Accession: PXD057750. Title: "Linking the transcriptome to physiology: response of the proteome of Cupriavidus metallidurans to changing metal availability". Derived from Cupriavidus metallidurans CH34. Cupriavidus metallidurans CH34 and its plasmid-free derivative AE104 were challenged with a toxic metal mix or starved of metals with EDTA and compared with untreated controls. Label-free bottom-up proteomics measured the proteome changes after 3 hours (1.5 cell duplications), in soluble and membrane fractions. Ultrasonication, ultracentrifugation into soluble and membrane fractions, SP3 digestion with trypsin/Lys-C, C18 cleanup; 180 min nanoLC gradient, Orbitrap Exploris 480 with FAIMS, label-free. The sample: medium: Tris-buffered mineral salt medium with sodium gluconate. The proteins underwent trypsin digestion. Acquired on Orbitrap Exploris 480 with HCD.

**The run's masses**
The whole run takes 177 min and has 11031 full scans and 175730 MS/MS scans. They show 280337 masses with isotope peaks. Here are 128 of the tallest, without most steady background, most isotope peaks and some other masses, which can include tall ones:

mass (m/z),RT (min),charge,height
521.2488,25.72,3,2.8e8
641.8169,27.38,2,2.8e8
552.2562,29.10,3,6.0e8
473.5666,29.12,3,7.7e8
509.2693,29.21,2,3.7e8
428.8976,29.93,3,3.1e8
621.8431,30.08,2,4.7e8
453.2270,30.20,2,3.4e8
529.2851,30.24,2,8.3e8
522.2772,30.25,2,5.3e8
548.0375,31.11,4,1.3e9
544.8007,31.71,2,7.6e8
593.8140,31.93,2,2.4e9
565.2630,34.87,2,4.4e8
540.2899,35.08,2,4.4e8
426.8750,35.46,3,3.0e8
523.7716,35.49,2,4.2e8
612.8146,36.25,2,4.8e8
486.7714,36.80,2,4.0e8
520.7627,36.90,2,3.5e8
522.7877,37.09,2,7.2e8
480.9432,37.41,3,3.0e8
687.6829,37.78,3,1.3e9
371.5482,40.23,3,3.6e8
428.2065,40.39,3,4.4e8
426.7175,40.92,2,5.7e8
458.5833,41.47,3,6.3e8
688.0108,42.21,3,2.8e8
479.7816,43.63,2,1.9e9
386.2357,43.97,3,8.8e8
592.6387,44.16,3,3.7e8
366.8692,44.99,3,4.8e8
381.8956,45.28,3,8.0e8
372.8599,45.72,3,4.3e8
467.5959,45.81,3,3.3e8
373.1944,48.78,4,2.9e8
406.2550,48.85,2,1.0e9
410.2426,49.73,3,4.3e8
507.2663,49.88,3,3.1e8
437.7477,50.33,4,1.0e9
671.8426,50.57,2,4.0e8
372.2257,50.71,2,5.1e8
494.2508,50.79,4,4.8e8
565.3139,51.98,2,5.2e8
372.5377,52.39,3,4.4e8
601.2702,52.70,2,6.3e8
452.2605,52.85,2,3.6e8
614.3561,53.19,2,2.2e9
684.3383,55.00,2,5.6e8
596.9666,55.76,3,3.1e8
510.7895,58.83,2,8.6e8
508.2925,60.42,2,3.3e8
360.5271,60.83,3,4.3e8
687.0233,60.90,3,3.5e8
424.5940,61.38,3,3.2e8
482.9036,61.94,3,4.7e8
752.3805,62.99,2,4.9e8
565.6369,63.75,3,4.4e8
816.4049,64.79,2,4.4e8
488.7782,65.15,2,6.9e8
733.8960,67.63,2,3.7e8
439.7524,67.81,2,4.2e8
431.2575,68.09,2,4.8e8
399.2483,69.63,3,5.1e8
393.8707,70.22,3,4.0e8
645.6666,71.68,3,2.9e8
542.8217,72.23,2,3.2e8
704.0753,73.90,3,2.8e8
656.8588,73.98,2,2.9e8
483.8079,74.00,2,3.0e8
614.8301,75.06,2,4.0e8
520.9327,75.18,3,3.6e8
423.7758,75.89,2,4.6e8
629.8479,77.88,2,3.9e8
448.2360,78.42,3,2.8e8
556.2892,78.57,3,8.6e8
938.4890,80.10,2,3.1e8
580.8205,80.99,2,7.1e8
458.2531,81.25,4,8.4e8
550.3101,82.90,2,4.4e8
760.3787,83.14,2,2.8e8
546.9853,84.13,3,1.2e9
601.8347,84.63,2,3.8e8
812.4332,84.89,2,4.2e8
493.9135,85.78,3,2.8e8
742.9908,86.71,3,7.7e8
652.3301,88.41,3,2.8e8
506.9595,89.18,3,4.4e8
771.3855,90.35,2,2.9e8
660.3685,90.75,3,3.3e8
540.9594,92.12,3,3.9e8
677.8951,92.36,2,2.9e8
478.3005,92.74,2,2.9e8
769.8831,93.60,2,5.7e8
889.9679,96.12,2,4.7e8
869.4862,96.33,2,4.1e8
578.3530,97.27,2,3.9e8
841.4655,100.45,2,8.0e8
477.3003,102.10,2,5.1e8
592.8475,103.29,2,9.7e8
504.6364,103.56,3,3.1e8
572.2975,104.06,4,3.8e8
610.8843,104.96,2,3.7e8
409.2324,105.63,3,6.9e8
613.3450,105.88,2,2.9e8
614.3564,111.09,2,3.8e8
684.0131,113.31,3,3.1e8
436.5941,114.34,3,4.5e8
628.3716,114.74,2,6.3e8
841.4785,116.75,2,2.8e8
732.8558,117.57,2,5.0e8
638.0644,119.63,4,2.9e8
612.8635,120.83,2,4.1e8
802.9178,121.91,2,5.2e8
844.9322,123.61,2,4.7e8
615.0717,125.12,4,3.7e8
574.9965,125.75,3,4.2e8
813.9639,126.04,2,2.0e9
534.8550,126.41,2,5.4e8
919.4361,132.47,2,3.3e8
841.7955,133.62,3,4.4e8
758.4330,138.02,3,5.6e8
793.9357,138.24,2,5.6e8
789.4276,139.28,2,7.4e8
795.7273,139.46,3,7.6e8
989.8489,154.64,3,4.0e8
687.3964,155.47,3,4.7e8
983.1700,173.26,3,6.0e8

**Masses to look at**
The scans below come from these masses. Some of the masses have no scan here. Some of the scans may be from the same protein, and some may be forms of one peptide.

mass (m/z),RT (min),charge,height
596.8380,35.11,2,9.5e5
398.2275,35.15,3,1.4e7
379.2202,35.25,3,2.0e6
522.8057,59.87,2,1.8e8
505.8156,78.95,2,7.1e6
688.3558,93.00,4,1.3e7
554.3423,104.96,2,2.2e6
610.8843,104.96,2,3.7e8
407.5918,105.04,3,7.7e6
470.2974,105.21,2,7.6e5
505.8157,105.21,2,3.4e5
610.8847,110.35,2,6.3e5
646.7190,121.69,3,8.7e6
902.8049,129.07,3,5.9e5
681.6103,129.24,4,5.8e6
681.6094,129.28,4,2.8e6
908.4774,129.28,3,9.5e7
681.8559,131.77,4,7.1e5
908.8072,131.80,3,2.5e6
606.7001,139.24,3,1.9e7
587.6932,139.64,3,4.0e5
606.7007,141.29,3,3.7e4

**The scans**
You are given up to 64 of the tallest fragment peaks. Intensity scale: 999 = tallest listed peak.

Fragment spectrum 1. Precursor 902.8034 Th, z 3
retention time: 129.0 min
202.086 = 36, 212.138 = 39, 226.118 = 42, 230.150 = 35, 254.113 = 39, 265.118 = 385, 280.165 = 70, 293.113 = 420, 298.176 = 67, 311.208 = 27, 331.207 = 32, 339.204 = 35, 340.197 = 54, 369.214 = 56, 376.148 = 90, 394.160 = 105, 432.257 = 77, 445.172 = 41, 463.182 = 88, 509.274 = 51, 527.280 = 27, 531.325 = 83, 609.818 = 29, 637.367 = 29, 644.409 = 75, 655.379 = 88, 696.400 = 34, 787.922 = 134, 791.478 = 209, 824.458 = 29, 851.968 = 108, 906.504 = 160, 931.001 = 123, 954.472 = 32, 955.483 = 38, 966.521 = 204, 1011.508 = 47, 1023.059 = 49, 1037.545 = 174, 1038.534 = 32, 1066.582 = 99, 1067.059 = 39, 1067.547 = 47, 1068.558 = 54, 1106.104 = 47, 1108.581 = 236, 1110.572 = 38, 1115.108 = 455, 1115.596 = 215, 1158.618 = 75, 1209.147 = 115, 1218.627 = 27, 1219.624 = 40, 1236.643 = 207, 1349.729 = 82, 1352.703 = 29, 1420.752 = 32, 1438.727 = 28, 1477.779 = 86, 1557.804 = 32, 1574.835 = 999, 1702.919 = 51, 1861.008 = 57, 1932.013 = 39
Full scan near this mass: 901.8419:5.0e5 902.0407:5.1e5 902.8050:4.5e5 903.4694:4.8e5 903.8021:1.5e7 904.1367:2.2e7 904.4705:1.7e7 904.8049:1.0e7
Hits:
- APVAGATEKPSDSYVQSFARGLSVIR (confidence 20%)
- AGVKPDQVSEVIMGQVLTAASGQN(-17.03)PAR (confidence 10%)
- AGVKPDQVSEVIMGQ(-17.03)VLTAASGQNPAR (confidence 10%)
Assignments (top candidate): {"a4": 311.208, "b4": 339.204, "y6": 644.409}

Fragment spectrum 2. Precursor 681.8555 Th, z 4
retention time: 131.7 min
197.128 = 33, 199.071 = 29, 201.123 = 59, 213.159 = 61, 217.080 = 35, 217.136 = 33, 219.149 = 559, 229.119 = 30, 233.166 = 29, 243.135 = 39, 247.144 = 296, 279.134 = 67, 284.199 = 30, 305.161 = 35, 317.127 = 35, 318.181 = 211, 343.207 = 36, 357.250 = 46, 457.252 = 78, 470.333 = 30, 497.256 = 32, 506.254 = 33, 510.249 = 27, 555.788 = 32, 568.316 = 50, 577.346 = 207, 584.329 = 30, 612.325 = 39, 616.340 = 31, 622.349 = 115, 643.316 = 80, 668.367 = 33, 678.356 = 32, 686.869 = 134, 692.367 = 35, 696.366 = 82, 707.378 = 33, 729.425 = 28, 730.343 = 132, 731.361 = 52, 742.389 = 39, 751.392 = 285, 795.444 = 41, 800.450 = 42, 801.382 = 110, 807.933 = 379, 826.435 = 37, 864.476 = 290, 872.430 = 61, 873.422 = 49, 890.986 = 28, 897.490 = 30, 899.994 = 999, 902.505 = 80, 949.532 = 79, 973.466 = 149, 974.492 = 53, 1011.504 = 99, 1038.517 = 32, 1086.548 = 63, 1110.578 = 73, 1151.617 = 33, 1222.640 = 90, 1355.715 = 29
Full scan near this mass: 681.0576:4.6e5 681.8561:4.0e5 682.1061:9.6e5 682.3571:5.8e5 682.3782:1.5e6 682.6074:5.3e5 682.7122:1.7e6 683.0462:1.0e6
Hits:
- AGVKPDQVSEVIMGQVLTAASGQ(+0.98)NPAR (confidence 85%)
- AGVKPDQVSEVIMGQVLTAASGQN(+0.98)PAR (confidence 10%)
Same sequence; the site is what is uncertain.
From: Acetyl-CoA acetyltransferase (Acetoacetyl-CoA thiolase) (phaA, Q1LNN6)
Assignments (top candidate): {"y3": 343.207, "y4": 457.252, "b10-H2O²⁺": 497.256, "b10²⁺": 506.254, "b11²⁺": 555.788, "b6": 568.316, "b12²⁺": 612.325, "y6": 643.316, "a7": 668.367, "b7-H2O": 678.356, "b7": 696.366, "y7": 730.343, "b8": 795.444, "y8": 801.382, "y9": 872.430, "y10": 973.466, "b10": 1011.504, "y11": 1086.548, "b11": 1110.578}

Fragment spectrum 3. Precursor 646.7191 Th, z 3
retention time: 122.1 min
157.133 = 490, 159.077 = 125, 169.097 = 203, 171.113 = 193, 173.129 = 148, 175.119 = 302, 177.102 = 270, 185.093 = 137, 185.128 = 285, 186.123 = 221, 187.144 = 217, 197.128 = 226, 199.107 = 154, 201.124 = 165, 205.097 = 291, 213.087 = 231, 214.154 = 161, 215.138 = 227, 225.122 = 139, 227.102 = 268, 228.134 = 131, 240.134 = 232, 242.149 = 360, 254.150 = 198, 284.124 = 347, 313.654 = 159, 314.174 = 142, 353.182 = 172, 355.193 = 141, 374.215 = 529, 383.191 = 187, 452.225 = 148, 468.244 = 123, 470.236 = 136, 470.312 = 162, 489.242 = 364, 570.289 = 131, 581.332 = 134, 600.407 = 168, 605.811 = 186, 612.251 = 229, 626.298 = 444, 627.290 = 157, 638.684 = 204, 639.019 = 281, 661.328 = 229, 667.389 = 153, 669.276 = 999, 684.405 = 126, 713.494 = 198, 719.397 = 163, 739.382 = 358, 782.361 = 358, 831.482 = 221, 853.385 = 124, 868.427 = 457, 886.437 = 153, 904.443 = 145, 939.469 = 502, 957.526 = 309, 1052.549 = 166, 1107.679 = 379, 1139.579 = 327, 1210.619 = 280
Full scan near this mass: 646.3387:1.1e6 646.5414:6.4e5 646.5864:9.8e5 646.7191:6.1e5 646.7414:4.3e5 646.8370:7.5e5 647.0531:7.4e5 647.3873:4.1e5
Hits:
- FGGSLAK(+57.02)IPAPELGAIVIK (confidence 35%)
From: Acetyl-CoA acetyltransferase (Acetoacetyl-CoA thiolase) (phaA, Q1LNN6), if the peptide is right
Assignments: {"a2": 177.102, "b2": 205.097, "y6": 600.407, "y7": 713.494, "b8": 831.482, "y11": 1107.679}

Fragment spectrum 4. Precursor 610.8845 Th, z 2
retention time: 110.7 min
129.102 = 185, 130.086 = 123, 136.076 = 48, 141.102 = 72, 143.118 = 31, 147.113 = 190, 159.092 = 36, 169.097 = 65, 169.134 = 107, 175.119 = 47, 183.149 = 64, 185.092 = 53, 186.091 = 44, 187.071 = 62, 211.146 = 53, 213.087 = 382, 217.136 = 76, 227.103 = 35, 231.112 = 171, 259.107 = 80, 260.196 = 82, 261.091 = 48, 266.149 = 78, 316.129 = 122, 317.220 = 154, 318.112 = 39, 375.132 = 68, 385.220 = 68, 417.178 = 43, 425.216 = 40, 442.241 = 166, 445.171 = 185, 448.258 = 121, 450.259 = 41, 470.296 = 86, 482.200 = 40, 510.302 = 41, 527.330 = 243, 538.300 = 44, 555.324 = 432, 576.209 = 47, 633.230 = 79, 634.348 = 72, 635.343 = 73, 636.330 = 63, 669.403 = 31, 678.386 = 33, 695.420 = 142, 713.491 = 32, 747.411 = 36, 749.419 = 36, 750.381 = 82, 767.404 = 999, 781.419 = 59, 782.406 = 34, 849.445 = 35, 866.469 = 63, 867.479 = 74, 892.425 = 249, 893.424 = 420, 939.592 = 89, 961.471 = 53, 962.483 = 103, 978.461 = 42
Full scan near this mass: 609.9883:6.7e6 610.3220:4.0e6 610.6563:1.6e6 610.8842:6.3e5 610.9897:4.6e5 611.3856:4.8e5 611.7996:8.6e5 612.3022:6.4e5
Hits:
- IPAPELGAIVIK (confidence 90%)
From: Acetyl-CoA acetyltransferase (Acetoacetyl-CoA thiolase) (phaA, Q1LNN6)
Assignments: {"y1-H2O": 129.102, "y1-NH3": 130.086, "y1": 147.113, "a2": 183.149, "b2": 211.146, "y2": 260.196, "y9²⁺": 470.296, "b7": 678.386, "y7": 713.491, "b8": 749.419, "y9": 939.592}

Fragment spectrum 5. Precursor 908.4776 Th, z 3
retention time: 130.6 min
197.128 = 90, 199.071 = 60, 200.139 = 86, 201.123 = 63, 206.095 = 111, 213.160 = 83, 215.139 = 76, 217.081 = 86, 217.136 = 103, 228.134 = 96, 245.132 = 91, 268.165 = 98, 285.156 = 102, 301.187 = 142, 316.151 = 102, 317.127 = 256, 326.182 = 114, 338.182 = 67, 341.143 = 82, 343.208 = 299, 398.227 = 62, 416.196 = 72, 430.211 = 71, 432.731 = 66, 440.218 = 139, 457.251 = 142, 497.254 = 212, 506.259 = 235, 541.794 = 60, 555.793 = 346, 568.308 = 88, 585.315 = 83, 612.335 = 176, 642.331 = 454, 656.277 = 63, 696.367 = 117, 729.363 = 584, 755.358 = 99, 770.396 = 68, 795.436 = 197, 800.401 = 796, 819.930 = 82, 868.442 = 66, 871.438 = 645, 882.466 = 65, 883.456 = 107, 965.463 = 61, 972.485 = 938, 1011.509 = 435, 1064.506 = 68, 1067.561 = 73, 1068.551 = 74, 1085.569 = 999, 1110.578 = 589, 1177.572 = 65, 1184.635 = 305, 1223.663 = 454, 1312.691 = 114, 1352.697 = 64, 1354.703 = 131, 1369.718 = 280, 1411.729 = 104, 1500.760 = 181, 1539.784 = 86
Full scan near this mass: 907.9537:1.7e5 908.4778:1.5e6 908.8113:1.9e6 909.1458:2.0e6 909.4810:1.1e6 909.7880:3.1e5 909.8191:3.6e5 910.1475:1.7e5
Against scan 2, the neutral mass is about 0.98 Da lighter. The peaks in common include that scan's b8, b10, b10²⁺, b11, b11²⁺, b12²⁺, y3 and y4. Moved by the same mass: that scan's y6 to 642.331, y7 to 729.363, y8 to 800.401, y9 to 871.438, y10 to 972.485.
Hits:
- AGVKPDQVSEVIMGQVLTAASGQNPAR (confidence 99%)
From: Acetyl-CoA acetyltransferase (Acetoacetyl-CoA thiolase) (phaA, Q1LNN6)
Assignments: {"int(LT-H2O)": 197.128, "int(SE-H2O)": 199.071, "a3": 200.139, "int(VI)": 213.160, "int(LT)": 215.139, "int(SE)": 217.081, "int(IM-CO)": 217.136, "b3": 228.134, "int(IM)": 245.132, "int(GQV)": 285.156, "int(VSE)": 316.151, "int(MGQ)": 317.127, "y3-NH3": 326.182, "int(PDQ)": 341.143, "y3": 343.208, "int(MGQV)": 416.196, "int(IMGQ)": 430.211, "b9-H2O²⁺": 432.731, "y4": 457.251, "b10-H2O²⁺": 497.254, "b10²⁺": 506.259, "b11²⁺": 555.793, "b6": 568.308, "y5": 585.315, "b12²⁺": 612.335, "y6": 642.331, "b7": 696.367, "y7": 729.363, "b15²⁺": 770.396, "b8": 795.436, "y8": 800.401, "b16²⁺": 819.930, "y9": 871.438, "b9": 882.466, "y10": 972.485, "b10": 1011.509, "y11-H2O": 1067.561, "y11-NH3": 1068.551, "y11": 1085.569, "b11": 1110.578, "y12": 1184.635, "b12": 1223.663, "y13": 1312.691, "y14-NH3": 1352.697, "b13": 1354.703, "y14": 1369.718, "b14": 1411.729, "y15": 1500.760, "b15": 1539.784}

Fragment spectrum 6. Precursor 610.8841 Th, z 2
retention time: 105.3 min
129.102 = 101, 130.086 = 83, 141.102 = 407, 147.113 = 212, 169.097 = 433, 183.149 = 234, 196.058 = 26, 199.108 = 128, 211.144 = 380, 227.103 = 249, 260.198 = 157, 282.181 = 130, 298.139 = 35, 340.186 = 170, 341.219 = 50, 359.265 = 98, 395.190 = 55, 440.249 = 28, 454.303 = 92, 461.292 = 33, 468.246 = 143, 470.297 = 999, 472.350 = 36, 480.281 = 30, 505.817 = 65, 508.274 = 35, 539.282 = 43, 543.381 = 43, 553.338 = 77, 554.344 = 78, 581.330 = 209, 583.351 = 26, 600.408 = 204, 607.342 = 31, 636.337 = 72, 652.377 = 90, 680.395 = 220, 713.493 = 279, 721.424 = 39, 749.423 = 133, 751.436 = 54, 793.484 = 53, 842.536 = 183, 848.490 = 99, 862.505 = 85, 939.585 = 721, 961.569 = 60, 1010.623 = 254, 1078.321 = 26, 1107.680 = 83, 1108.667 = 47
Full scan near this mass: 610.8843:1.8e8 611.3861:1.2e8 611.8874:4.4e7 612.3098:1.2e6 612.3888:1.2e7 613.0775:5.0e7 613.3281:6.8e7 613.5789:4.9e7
The same precursor as scan 4, but 5 min earlier. The peaks in common include that scan's b2, b8, y1, y2, y7, y9 and y9²⁺.
Hits:
- IPAPELGAIVIK (confidence 99%)
From: Acetyl-CoA acetyltransferase (Acetoacetyl-CoA thiolase) (phaA, Q1LNN6)
Assignments: {"y1-H2O": 129.102, "y1-NH3": 130.086, "int(PA-CO)": 141.102, "y1": 147.113, "int(PA)": 169.097, "a2": 183.149, "int(PE-CO)": 199.108, "b2": 211.144, "int(PE)": 227.103, "y2": 260.198, "b3": 282.181, "int(APE)": 298.139, "int(PEL)": 340.186, "int(GAIV)": 341.219, "y3": 359.265, "int(PAPE)": 395.190, "y9-H2O²⁺": 461.292, "int(PELGA)": 468.246, "y9²⁺": 470.297, "y4": 472.350, "a5": 480.281, "y10²⁺": 505.817, "b5": 508.274, "y5": 543.381, "y11²⁺": 554.344, "int(PELGAI)": 581.330, "y6": 600.408, "y7": 713.493, "a8": 721.424, "b8": 749.423, "y8": 842.536, "b9": 862.505, "y9": 939.585, "b10": 961.569, "y10": 1010.623, "y11": 1107.680}

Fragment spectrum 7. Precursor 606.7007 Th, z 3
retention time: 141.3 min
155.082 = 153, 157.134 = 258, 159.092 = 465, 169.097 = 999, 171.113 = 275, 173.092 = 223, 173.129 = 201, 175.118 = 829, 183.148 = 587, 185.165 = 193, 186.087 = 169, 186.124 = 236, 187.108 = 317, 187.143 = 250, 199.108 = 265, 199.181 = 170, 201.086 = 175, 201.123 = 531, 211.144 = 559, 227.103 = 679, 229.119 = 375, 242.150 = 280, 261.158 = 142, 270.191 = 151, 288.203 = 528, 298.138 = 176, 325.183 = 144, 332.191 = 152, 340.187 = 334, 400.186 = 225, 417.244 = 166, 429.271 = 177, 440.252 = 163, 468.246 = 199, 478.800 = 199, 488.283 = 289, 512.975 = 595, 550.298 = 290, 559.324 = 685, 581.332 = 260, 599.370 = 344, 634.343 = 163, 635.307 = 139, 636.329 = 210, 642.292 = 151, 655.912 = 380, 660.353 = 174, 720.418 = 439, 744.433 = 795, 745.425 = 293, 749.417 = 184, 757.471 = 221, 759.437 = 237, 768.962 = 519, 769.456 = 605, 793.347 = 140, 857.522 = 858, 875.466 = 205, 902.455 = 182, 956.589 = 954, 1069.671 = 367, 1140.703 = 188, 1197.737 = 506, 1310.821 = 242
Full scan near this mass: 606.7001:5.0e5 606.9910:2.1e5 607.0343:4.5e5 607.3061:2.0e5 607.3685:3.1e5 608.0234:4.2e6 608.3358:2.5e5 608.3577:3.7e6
Against scan 4, the neutral mass is about 597.33 Da heavier. The peaks in common include that scan's b2 and b8. Shifted by that mass, divided by the ion's charge: that scan's y1 to 744.433 (y6 here), y2 to 857.522 (y7 here), y7 to 1310.821 (y12 here), y9²⁺ to 768.962 (y14²⁺ here).
Hits:
- IPAPELGAIVIK(+57.02)AALER (confidence 90%)
From: Acetyl-CoA acetyltransferase (Acetoacetyl-CoA thiolase) (phaA, Q1LNN6)
Assignments: {"int(PA)": 169.097, "int(LG)": 171.113, "y1": 175.118, "a2": 183.148, "int(PE-CO)": 199.108, "b2": 211.144, "int(PE)": 227.103, "int(LGA)": 242.150, "int(APE)": 298.138, "int(PEL)": 340.187, "y3": 417.244, "y7²⁺": 429.271, "int(PELGA)": 468.246, "y8²⁺": 478.800, "y4": 488.283, "y14³⁺": 512.975, "y5": 559.324, "int(PELGAI)": 581.332, "y11²⁺": 599.370, "y12²⁺": 655.912, "y6": 744.433, "b8": 749.417, "y14²⁺": 768.962, "y7": 857.522, "y8": 956.589, "y9": 1069.671, "y10": 1140.703, "y11": 1197.737, "y12": 1310.821}

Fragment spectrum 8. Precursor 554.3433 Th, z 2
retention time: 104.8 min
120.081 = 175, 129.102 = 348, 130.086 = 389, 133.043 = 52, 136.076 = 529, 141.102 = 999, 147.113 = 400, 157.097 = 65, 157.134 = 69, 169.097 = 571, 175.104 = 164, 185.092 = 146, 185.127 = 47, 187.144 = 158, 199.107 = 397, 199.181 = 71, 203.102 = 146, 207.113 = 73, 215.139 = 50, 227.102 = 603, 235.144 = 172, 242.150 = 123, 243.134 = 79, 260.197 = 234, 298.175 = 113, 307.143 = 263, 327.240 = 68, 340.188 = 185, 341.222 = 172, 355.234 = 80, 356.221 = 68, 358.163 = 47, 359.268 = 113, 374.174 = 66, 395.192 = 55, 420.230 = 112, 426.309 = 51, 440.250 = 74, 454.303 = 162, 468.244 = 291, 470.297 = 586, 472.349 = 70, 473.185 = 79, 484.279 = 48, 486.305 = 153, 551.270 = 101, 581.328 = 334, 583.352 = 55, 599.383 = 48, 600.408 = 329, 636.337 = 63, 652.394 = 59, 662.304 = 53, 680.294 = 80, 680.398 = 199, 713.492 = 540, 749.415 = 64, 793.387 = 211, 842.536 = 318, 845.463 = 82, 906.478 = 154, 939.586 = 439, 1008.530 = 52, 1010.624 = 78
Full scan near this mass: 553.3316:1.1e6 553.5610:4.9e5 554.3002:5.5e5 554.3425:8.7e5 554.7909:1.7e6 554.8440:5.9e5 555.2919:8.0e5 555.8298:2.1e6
Against scan 6, this peptide measures about 113.08 Da lighter. The two peak together, so the shorter may have broken off the longer in the ion source. Shared peaks include scan 6's y3, y4, y6, y7, y8, y9, y9²⁺ and y10. Moved by the same mass: that scan's b3 to 169.097 (b2 here), b5 to 395.192 (b4 here), b8 to 636.337 (b7 here), b9 to 749.415 (b8 here).
Hits:
- PAPELGAIVIK (confidence 99%)
From: Acetyl-CoA acetyltransferase (Acetoacetyl-CoA thiolase) (phaA, Q1LNN6)
Assignments: {"y1-H2O": 129.102, "y1-NH3": 130.086, "a2": 141.102, "y1": 147.113, "int(AI-CO)": 157.134, "b2": 169.097, "int(AI)": 185.127, "int(PE-CO)": 199.107, "int(EL-CO)": 215.139, "int(PE)": 227.102, "int(LGA)": 242.150, "int(EL)": 243.134, "y2": 260.197, "int(PEL)": 340.188, "int(LGAI)": 355.234, "y3": 359.268, "b4": 395.192, "int(PELGA)": 468.244, "y9²⁺": 470.297, "y4": 472.349, "int(PELGAI)": 581.328, "y6": 600.408, "b7": 636.337, "y7": 713.492, "b8": 749.415, "y8": 842.536, "y9": 939.586, "y10": 1010.624}

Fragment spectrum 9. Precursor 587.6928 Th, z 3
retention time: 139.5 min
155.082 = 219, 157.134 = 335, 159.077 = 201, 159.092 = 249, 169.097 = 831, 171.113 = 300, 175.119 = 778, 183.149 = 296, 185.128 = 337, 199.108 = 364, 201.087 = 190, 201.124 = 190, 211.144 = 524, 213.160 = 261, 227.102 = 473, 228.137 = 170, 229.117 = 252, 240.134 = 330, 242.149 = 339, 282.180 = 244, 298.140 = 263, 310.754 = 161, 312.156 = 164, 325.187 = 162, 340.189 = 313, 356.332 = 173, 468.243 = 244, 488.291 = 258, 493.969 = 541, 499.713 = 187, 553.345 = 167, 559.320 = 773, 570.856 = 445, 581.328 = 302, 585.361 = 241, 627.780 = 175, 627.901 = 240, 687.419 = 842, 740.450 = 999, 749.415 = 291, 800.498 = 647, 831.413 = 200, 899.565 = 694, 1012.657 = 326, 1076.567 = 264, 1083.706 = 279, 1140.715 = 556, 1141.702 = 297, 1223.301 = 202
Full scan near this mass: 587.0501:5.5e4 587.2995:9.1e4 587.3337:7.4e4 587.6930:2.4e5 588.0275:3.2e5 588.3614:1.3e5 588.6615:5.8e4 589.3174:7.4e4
Relative to scan 7, this peptide measures about 57.02 Da lighter. Shared peaks include scan 7's b2, b8, y1, y4 and y5. Moved by the same mass: that scan's y6 to 687.419, y7 to 800.498, y8 to 899.565, y9 to 1012.657, y11 to 1140.715.
Hits:
- IPAPELGAIVIKAALER (confidence 99%)
From: Acetyl-CoA acetyltransferase (Acetoacetyl-CoA thiolase) (phaA, Q1LNN6)
Assignments: {"int(AI-CO)": 157.134, "int(PA)": 169.097, "int(LG)": 171.113, "y1": 175.119, "a2": 183.149, "int(AI)": 185.128, "int(PE-CO)": 199.108, "b2": 211.144, "int(IV)": 213.160, "int(PE)": 227.102, "int(LGA)": 242.149, "b3": 282.180, "int(APE)": 298.140, "int(PEL)": 340.189, "int(PELGA)": 468.243, "y4": 488.291, "y14³⁺": 493.969, "y5": 559.320, "y11²⁺": 570.856, "int(PELGAI)": 581.328, "y6": 687.419, "y14²⁺": 740.450, "b8": 749.415, "y7": 800.498, "y8": 899.565, "y9": 1012.657, "y10": 1083.706, "y11": 1140.715}

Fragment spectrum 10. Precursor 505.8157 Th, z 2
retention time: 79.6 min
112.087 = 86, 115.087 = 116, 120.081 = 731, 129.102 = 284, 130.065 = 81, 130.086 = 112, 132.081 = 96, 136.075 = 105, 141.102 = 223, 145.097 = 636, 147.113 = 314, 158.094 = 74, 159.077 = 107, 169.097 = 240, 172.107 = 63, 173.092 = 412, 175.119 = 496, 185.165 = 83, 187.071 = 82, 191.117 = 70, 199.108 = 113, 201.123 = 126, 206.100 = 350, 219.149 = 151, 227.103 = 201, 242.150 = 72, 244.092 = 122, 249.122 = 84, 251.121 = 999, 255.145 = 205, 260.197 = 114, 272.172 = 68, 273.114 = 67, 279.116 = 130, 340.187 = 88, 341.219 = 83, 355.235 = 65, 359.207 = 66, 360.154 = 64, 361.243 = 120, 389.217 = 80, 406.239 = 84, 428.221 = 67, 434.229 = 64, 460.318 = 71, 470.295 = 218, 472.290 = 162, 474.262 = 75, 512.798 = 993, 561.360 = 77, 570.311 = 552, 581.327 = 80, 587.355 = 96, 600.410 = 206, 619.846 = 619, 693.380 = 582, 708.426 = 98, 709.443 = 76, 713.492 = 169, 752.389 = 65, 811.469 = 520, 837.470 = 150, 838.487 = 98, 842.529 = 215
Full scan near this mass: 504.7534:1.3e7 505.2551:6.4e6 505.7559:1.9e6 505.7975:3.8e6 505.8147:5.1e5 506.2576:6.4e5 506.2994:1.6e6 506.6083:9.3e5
Compared with scan 8, this peptide measures about 97.06 Da lighter. The peaks in common include that scan's y1, y2, y6, y7, y8 and y9²⁺.
Hits:
- APELGAIVIK (confidence 90%)
From: Acetyl-CoA acetyltransferase (Acetoacetyl-CoA thiolase) (phaA, Q1LNN6)
Assignments: {"y1-H2O": 129.102, "y1-NH3": 130.086, "a2": 141.102, "y1": 147.113, "b2": 169.097, "y2": 260.197, "y9²⁺": 470.295, "y6": 600.410, "y7": 713.492, "y8": 842.529}

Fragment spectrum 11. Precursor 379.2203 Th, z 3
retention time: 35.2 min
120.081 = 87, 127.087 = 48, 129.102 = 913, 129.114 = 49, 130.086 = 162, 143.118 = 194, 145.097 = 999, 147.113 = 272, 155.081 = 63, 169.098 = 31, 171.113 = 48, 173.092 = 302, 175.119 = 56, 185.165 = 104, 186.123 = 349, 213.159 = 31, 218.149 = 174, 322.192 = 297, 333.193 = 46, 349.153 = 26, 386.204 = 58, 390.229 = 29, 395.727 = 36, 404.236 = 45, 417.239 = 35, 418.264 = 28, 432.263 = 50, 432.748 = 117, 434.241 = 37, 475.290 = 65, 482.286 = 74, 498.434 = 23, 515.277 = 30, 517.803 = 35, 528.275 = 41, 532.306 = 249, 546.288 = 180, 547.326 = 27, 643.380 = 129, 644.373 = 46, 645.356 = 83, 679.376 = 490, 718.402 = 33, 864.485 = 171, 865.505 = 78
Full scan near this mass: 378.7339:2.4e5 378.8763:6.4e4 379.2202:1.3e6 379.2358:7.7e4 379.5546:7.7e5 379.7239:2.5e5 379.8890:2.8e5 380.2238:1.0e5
Hits:
- TAVGKFGGSLAK (confidence 99%)
From: Acetyl-CoA acetyltransferase (Acetoacetyl-CoA thiolase) (phaA, Q1LNN6)
Assignments: {"F immonium": 120.081, "y1-H2O": 129.102, "y1-NH3": 130.086, "int(AV-CO)": 143.118, "a2": 145.097, "y1": 147.113, "b2-H2O": 155.081, "int(AV)": 171.113, "b2": 173.092, "int(GK)": 186.123, "y2": 218.149, "int(GKF)": 333.193, "y8-NH3²⁺": 395.727, "y8²⁺": 404.236, "y4": 418.264, "int(VGKF)": 432.263, "y9²⁺": 432.748, "y5": 475.290, "y10²⁺": 482.286, "y6-NH3": 515.277, "y11²⁺": 517.803, "y6": 532.306, "y7": 679.376, "b8": 718.402, "y9": 864.485}

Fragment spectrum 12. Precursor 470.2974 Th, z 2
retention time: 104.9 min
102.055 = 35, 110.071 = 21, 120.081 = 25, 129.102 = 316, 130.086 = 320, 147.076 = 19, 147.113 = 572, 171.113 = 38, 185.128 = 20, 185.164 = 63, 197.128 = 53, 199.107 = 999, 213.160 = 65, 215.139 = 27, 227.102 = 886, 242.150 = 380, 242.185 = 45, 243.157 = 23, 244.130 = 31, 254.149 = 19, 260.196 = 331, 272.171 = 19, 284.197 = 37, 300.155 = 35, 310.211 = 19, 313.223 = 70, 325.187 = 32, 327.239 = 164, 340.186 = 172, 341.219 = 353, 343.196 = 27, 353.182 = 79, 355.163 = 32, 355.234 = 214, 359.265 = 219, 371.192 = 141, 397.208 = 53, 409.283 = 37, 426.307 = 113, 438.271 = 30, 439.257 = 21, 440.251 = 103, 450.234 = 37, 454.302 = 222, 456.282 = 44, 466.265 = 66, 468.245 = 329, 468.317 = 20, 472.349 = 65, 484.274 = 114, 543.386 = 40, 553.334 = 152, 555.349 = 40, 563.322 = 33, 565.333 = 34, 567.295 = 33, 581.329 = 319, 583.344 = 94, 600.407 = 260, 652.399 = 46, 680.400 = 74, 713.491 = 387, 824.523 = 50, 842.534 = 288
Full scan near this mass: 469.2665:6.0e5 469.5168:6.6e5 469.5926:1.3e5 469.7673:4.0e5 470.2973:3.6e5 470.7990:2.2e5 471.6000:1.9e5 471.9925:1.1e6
Against scan 10, the neutral mass is about 71.04 Da lighter. Shared peaks include scan 10's y1, y2, y6, y7 and y8.
Hits:
- PELGAIVIK (confidence 99%)
From: Acetyl-CoA acetyltransferase (Acetoacetyl-CoA thiolase) (phaA, Q1LNN6)
Assignments: {"E immonium": 102.055, "y1-H2O": 129.102, "y1-NH3": 130.086, "y1": 147.113, "int(LG)": 171.113, "int(AI)": 185.128, "int(IV-CO)": 185.164, "a2": 199.107, "int(IV)": 213.160, "b2": 227.102, "int(LGA)": 242.150, "y2-H2O": 242.185, "y2": 260.196, "int(AIV)": 284.197, "int(ELG)": 300.155, "b3": 340.186, "int(GAIV)": 341.219, "int(LGAI)": 355.234, "y3": 359.265, "int(ELGA)": 371.192, "b4": 397.208, "a5": 440.251, "b5-H2O": 450.234, "b5": 468.245, "y4": 472.349, "y5": 543.386, "a6": 553.334, "b6-H2O": 563.322, "b6": 581.329, "y6": 600.407, "a7": 652.399, "b7": 680.400, "y7": 713.491, "y8-H2O": 824.523, "y8": 842.534}

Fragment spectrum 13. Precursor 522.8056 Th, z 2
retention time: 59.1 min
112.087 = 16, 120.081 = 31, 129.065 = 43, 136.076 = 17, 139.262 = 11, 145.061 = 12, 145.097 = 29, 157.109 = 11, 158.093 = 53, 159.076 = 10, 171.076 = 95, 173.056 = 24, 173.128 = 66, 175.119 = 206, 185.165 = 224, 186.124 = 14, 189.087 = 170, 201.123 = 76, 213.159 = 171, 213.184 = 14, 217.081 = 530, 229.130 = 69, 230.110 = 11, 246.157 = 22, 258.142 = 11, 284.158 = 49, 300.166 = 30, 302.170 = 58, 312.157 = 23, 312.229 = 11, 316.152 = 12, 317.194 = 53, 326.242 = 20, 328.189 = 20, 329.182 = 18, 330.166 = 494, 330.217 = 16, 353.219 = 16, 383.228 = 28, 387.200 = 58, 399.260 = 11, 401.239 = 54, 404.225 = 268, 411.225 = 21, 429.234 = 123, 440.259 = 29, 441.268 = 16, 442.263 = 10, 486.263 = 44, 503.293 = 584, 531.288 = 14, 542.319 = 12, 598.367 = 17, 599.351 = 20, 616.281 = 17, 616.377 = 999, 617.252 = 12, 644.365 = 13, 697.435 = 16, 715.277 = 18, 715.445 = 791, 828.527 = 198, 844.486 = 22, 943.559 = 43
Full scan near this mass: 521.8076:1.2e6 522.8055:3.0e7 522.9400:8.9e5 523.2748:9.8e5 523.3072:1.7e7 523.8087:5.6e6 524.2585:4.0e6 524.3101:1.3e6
Hits:
- TDIVIVSAAR (confidence 99%)
From: Acetyl-CoA acetyltransferase (Acetoacetyl-CoA thiolase) (phaA, Q1LNN6)
Assignments: {"R-NH3 immonium": 112.087, "y1-H2O": 157.109, "y1-NH3": 158.093, "int(SA)": 159.076, "y1": 175.119, "int(IV-CO)": 185.165, "a2": 189.087, "int(IV)": 213.159, "b2": 217.081, "y2-NH3": 229.130, "y2": 246.157, "int(VSA)": 258.142, "y3-NH3": 300.166, "a3": 302.170, "b3-H2O": 312.157, "int(VIV)": 312.229, "y3": 317.194, "int(IVI)": 326.242, "int(DIV)": 328.189, "int(VSAA)": 329.182, "b3": 330.166, "y4-NH3": 387.200, "int(VIVS)": 399.260, "a4": 401.239, "y4": 404.225, "b4-H2O": 411.225, "b4": 429.234, "int(DIVI)": 441.268, "y5-NH3": 486.263, "y5": 503.293, "b5": 542.319, "y6-H2O": 598.367, "y6-NH3": 599.351, "y6": 616.377, "y7-H2O": 697.435, "y7": 715.445, "y8": 828.527, "y9": 943.559}

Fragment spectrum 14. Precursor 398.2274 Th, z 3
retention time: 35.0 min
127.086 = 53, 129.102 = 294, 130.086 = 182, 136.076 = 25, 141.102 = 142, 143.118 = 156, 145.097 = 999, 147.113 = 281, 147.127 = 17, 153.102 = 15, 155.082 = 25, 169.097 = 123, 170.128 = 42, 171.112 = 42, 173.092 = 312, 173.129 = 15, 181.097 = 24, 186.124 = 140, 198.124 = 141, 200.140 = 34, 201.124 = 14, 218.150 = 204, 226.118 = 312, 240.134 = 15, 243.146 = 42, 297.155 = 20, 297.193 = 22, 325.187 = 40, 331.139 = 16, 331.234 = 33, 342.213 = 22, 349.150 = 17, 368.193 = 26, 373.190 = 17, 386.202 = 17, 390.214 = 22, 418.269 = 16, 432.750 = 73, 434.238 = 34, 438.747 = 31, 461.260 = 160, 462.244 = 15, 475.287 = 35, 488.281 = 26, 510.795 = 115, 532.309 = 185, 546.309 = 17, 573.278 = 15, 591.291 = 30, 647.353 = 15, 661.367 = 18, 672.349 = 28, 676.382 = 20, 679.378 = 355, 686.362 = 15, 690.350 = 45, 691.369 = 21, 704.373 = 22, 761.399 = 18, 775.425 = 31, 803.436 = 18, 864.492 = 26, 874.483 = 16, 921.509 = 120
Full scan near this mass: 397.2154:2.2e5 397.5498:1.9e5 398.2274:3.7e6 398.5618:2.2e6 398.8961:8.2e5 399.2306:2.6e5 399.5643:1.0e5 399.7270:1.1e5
Relative to scan 11, this peptide measures about 57.02 Da heavier. The peaks in common include scan 11's b2, y1, y2, y4, y5, y6 and y7. Shifted by that mass, divided by the ion's charge: scan 11's y8²⁺ to 432.750, y9 to 921.509, y9²⁺ to 461.260, y10²⁺ to 510.795, y11²⁺ to 546.309.
Hits:
- TAVGK(+57.02)FGGSLAK (confidence 90%)
From: Acetyl-CoA acetyltransferase (Acetoacetyl-CoA thiolase) (phaA, Q1LNN6)
Assignments: {"y1-H2O": 129.102, "y1-NH3": 130.086, "int(AV-CO)": 143.118, "a2": 145.097, "y1": 147.113, "b2-H2O": 155.082, "int(AV)": 171.112, "b2": 173.092, "y2-H2O": 200.140, "y2-NH3": 201.124, "y2": 218.150, "int(GK(+57.02))": 243.146, "y3": 331.234, "int(VGK(+57.02))": 342.213, "int(FGGS)": 349.150, "int(GK(+57.02)F)": 390.214, "y4": 418.269, "y8²⁺": 432.750, "y9²⁺": 461.260, "y5": 475.287, "y10²⁺": 510.795, "y6": 532.309, "y11²⁺": 546.309, "b6": 661.367, "y7": 679.378, "y8": 864.492, "y9": 921.509}

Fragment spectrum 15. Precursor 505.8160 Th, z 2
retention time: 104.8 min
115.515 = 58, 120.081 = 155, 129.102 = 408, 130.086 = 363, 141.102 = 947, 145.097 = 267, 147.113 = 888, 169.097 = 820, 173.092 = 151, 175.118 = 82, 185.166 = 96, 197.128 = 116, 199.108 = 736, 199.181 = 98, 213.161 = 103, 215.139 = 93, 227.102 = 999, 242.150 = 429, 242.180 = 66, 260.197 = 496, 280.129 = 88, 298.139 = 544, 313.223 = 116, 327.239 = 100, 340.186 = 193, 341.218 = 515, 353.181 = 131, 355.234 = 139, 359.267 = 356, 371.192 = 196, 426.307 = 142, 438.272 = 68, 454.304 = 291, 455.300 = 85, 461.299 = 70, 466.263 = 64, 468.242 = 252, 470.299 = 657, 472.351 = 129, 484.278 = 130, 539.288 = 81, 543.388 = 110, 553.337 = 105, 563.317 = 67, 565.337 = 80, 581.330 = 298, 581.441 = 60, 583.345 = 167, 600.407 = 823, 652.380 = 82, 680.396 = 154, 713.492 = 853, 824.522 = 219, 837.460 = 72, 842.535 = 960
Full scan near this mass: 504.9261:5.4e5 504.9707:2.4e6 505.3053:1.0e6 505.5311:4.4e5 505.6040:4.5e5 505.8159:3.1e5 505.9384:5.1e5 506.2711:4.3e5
The same precursor as scan 10, but 25 min later. The peaks in common include scan 10's b2, y1, y2, y6, y7, y8 and y9²⁺.
Hits:
- APELGAIVIK (confidence 99%)
From: Acetyl-CoA acetyltransferase (Acetoacetyl-CoA thiolase) (phaA, Q1LNN6)
Assignments: {"y1-H2O": 129.102, "y1-NH3": 130.086, "a2": 141.102, "y1": 147.113, "b2": 169.097, "int(IV-CO)": 185.166, "int(PE-CO)": 199.108, "int(IV)": 213.161, "int(PE)": 227.102, "int(LGA)": 242.150, "y2": 260.197, "b3-H2O": 280.129, "b3": 298.139, "int(PEL)": 340.186, "int(GAIV)": 341.218, "int(LGAI)": 355.234, "y3": 359.267, "int(ELGA)": 371.192, "b5": 468.242, "y9²⁺": 470.299, "y4": 472.351, "b6": 539.288, "y5": 543.388, "int(PELGAI)": 581.330, "y6": 600.407, "y7": 713.492, "y8-H2O": 824.522, "y8": 842.535}

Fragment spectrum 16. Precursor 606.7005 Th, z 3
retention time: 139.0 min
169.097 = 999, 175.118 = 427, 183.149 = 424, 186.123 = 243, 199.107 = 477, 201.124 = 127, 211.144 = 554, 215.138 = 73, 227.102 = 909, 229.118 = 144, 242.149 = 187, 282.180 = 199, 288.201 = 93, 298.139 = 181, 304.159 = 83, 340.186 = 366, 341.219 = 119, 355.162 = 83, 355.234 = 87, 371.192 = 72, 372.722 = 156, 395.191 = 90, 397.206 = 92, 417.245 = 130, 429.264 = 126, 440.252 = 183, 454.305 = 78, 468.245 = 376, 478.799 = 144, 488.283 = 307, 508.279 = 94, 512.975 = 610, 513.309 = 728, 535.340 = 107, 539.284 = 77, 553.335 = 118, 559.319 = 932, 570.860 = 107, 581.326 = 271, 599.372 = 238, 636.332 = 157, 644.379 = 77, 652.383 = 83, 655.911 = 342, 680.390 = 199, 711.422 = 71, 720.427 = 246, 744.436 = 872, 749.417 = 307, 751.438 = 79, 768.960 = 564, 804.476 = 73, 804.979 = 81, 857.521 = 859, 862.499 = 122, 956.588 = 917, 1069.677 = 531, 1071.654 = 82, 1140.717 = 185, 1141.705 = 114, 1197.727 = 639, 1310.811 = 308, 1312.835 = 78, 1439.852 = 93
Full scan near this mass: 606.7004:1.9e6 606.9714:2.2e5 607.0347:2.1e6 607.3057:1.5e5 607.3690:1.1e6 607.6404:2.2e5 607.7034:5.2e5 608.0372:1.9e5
Same precursor as scan 7, but 2 min earlier. The peaks in common include that scan's y9, y10, y11, y11²⁺, y12, y12²⁺, y14²⁺ and y14³⁺.
Hits:
- IPAPELGAIVIK(+57.02)AALER (confidence 90%)
From: Acetyl-CoA acetyltransferase (Acetoacetyl-CoA thiolase) (phaA, Q1LNN6)
Assignments: {"int(PA)": 169.097, "y1": 175.118, "a2": 183.149, "int(PE-CO)": 199.107, "b2": 211.144, "int(PE)": 227.102, "int(LGA)": 242.149, "b3": 282.180, "int(APE)": 298.139, "y2": 304.159, "int(PEL)": 340.186, "int(GAIV)": 341.219, "int(LGAI)": 355.234, "int(ELGA)": 371.192, "y6²⁺": 372.722, "int(PAPE)": 395.191, "int(PELG)": 397.206, "y3": 417.245, "y7²⁺": 429.264, "int(PELGA)": 468.245, "y8²⁺": 478.799, "y4": 488.283, "b5": 508.279, "y14³⁺": 512.975, "y14³⁺ iso1": 513.309, "y9²⁺": 535.340, "y5": 559.319, "y10²⁺": 570.860, "int(PELGAI)": 581.326, "y11²⁺": 599.372, "y12²⁺": 655.911, "y13-H2O²⁺": 711.422, "y13²⁺": 720.427, "y6": 744.436, "b8": 749.417, "y14²⁺": 768.960, "y15²⁺": 804.476, "y15²⁺ iso1": 804.979, "y7": 857.521, "b9": 862.499, "y8": 956.588, "y9": 1069.677, "y10": 1140.717, "y11": 1197.727, "y12": 1310.811, "y13": 1439.852}

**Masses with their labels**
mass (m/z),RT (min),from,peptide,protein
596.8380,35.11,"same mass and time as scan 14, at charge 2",TAVGK(+57.02)FGGSLAK,phaA
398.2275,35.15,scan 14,TAVGK(+57.02)FGGSLAK,phaA
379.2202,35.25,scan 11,TAVGKFGGSLAK,phaA
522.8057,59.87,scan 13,TDIVIVSAAR,phaA
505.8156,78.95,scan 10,APELGAIVIK,phaA
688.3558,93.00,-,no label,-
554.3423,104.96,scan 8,PAPELGAIVIK,phaA
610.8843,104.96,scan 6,IPAPELGAIVIK,phaA
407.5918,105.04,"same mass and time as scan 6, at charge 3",IPAPELGAIVIK,phaA
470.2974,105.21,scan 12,PELGAIVIK,phaA
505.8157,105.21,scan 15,APELGAIVIK,phaA
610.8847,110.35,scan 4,IPAPELGAIVIK,phaA
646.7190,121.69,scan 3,FGGSLAK(+57.02)IPAPELGAIVIK (only a guess),"phaA, if the peptide is right"
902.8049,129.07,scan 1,APVAGATEKPSDSYVQSFARGLSVIR (only a guess),-
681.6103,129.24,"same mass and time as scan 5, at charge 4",AGVKPDQVSEVIMGQVLTAASGQNPAR,phaA
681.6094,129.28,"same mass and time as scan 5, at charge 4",AGVKPDQVSEVIMGQVLTAASGQNPAR,phaA
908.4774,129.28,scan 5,AGVKPDQVSEVIMGQVLTAASGQNPAR,phaA
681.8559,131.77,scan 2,AGVKPDQVSEVIMGQVLTAASGQ(+0.98)NPAR (site uncertain),phaA
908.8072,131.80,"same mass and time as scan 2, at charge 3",AGVKPDQVSEVIMGQVLTAASGQ(+0.98)NPAR (site uncertain),phaA
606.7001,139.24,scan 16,IPAPELGAIVIK(+57.02)AALER,phaA
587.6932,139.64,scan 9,IPAPELGAIVIKAALER,phaA
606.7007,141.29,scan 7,IPAPELGAIVIK(+57.02)AALER,phaA

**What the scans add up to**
- Scans 2, 4, 5, 6, 7, 8, 9, 10, 11, 12, 13, 14, 15 and 16: 8 peptides of Acetyl-CoA acetyltransferase (Acetoacetyl-CoA thiolase) (phaA, Q1LNN6). These scans cover residues 2-67 of its 393 residues. Scan 3 may belong here too.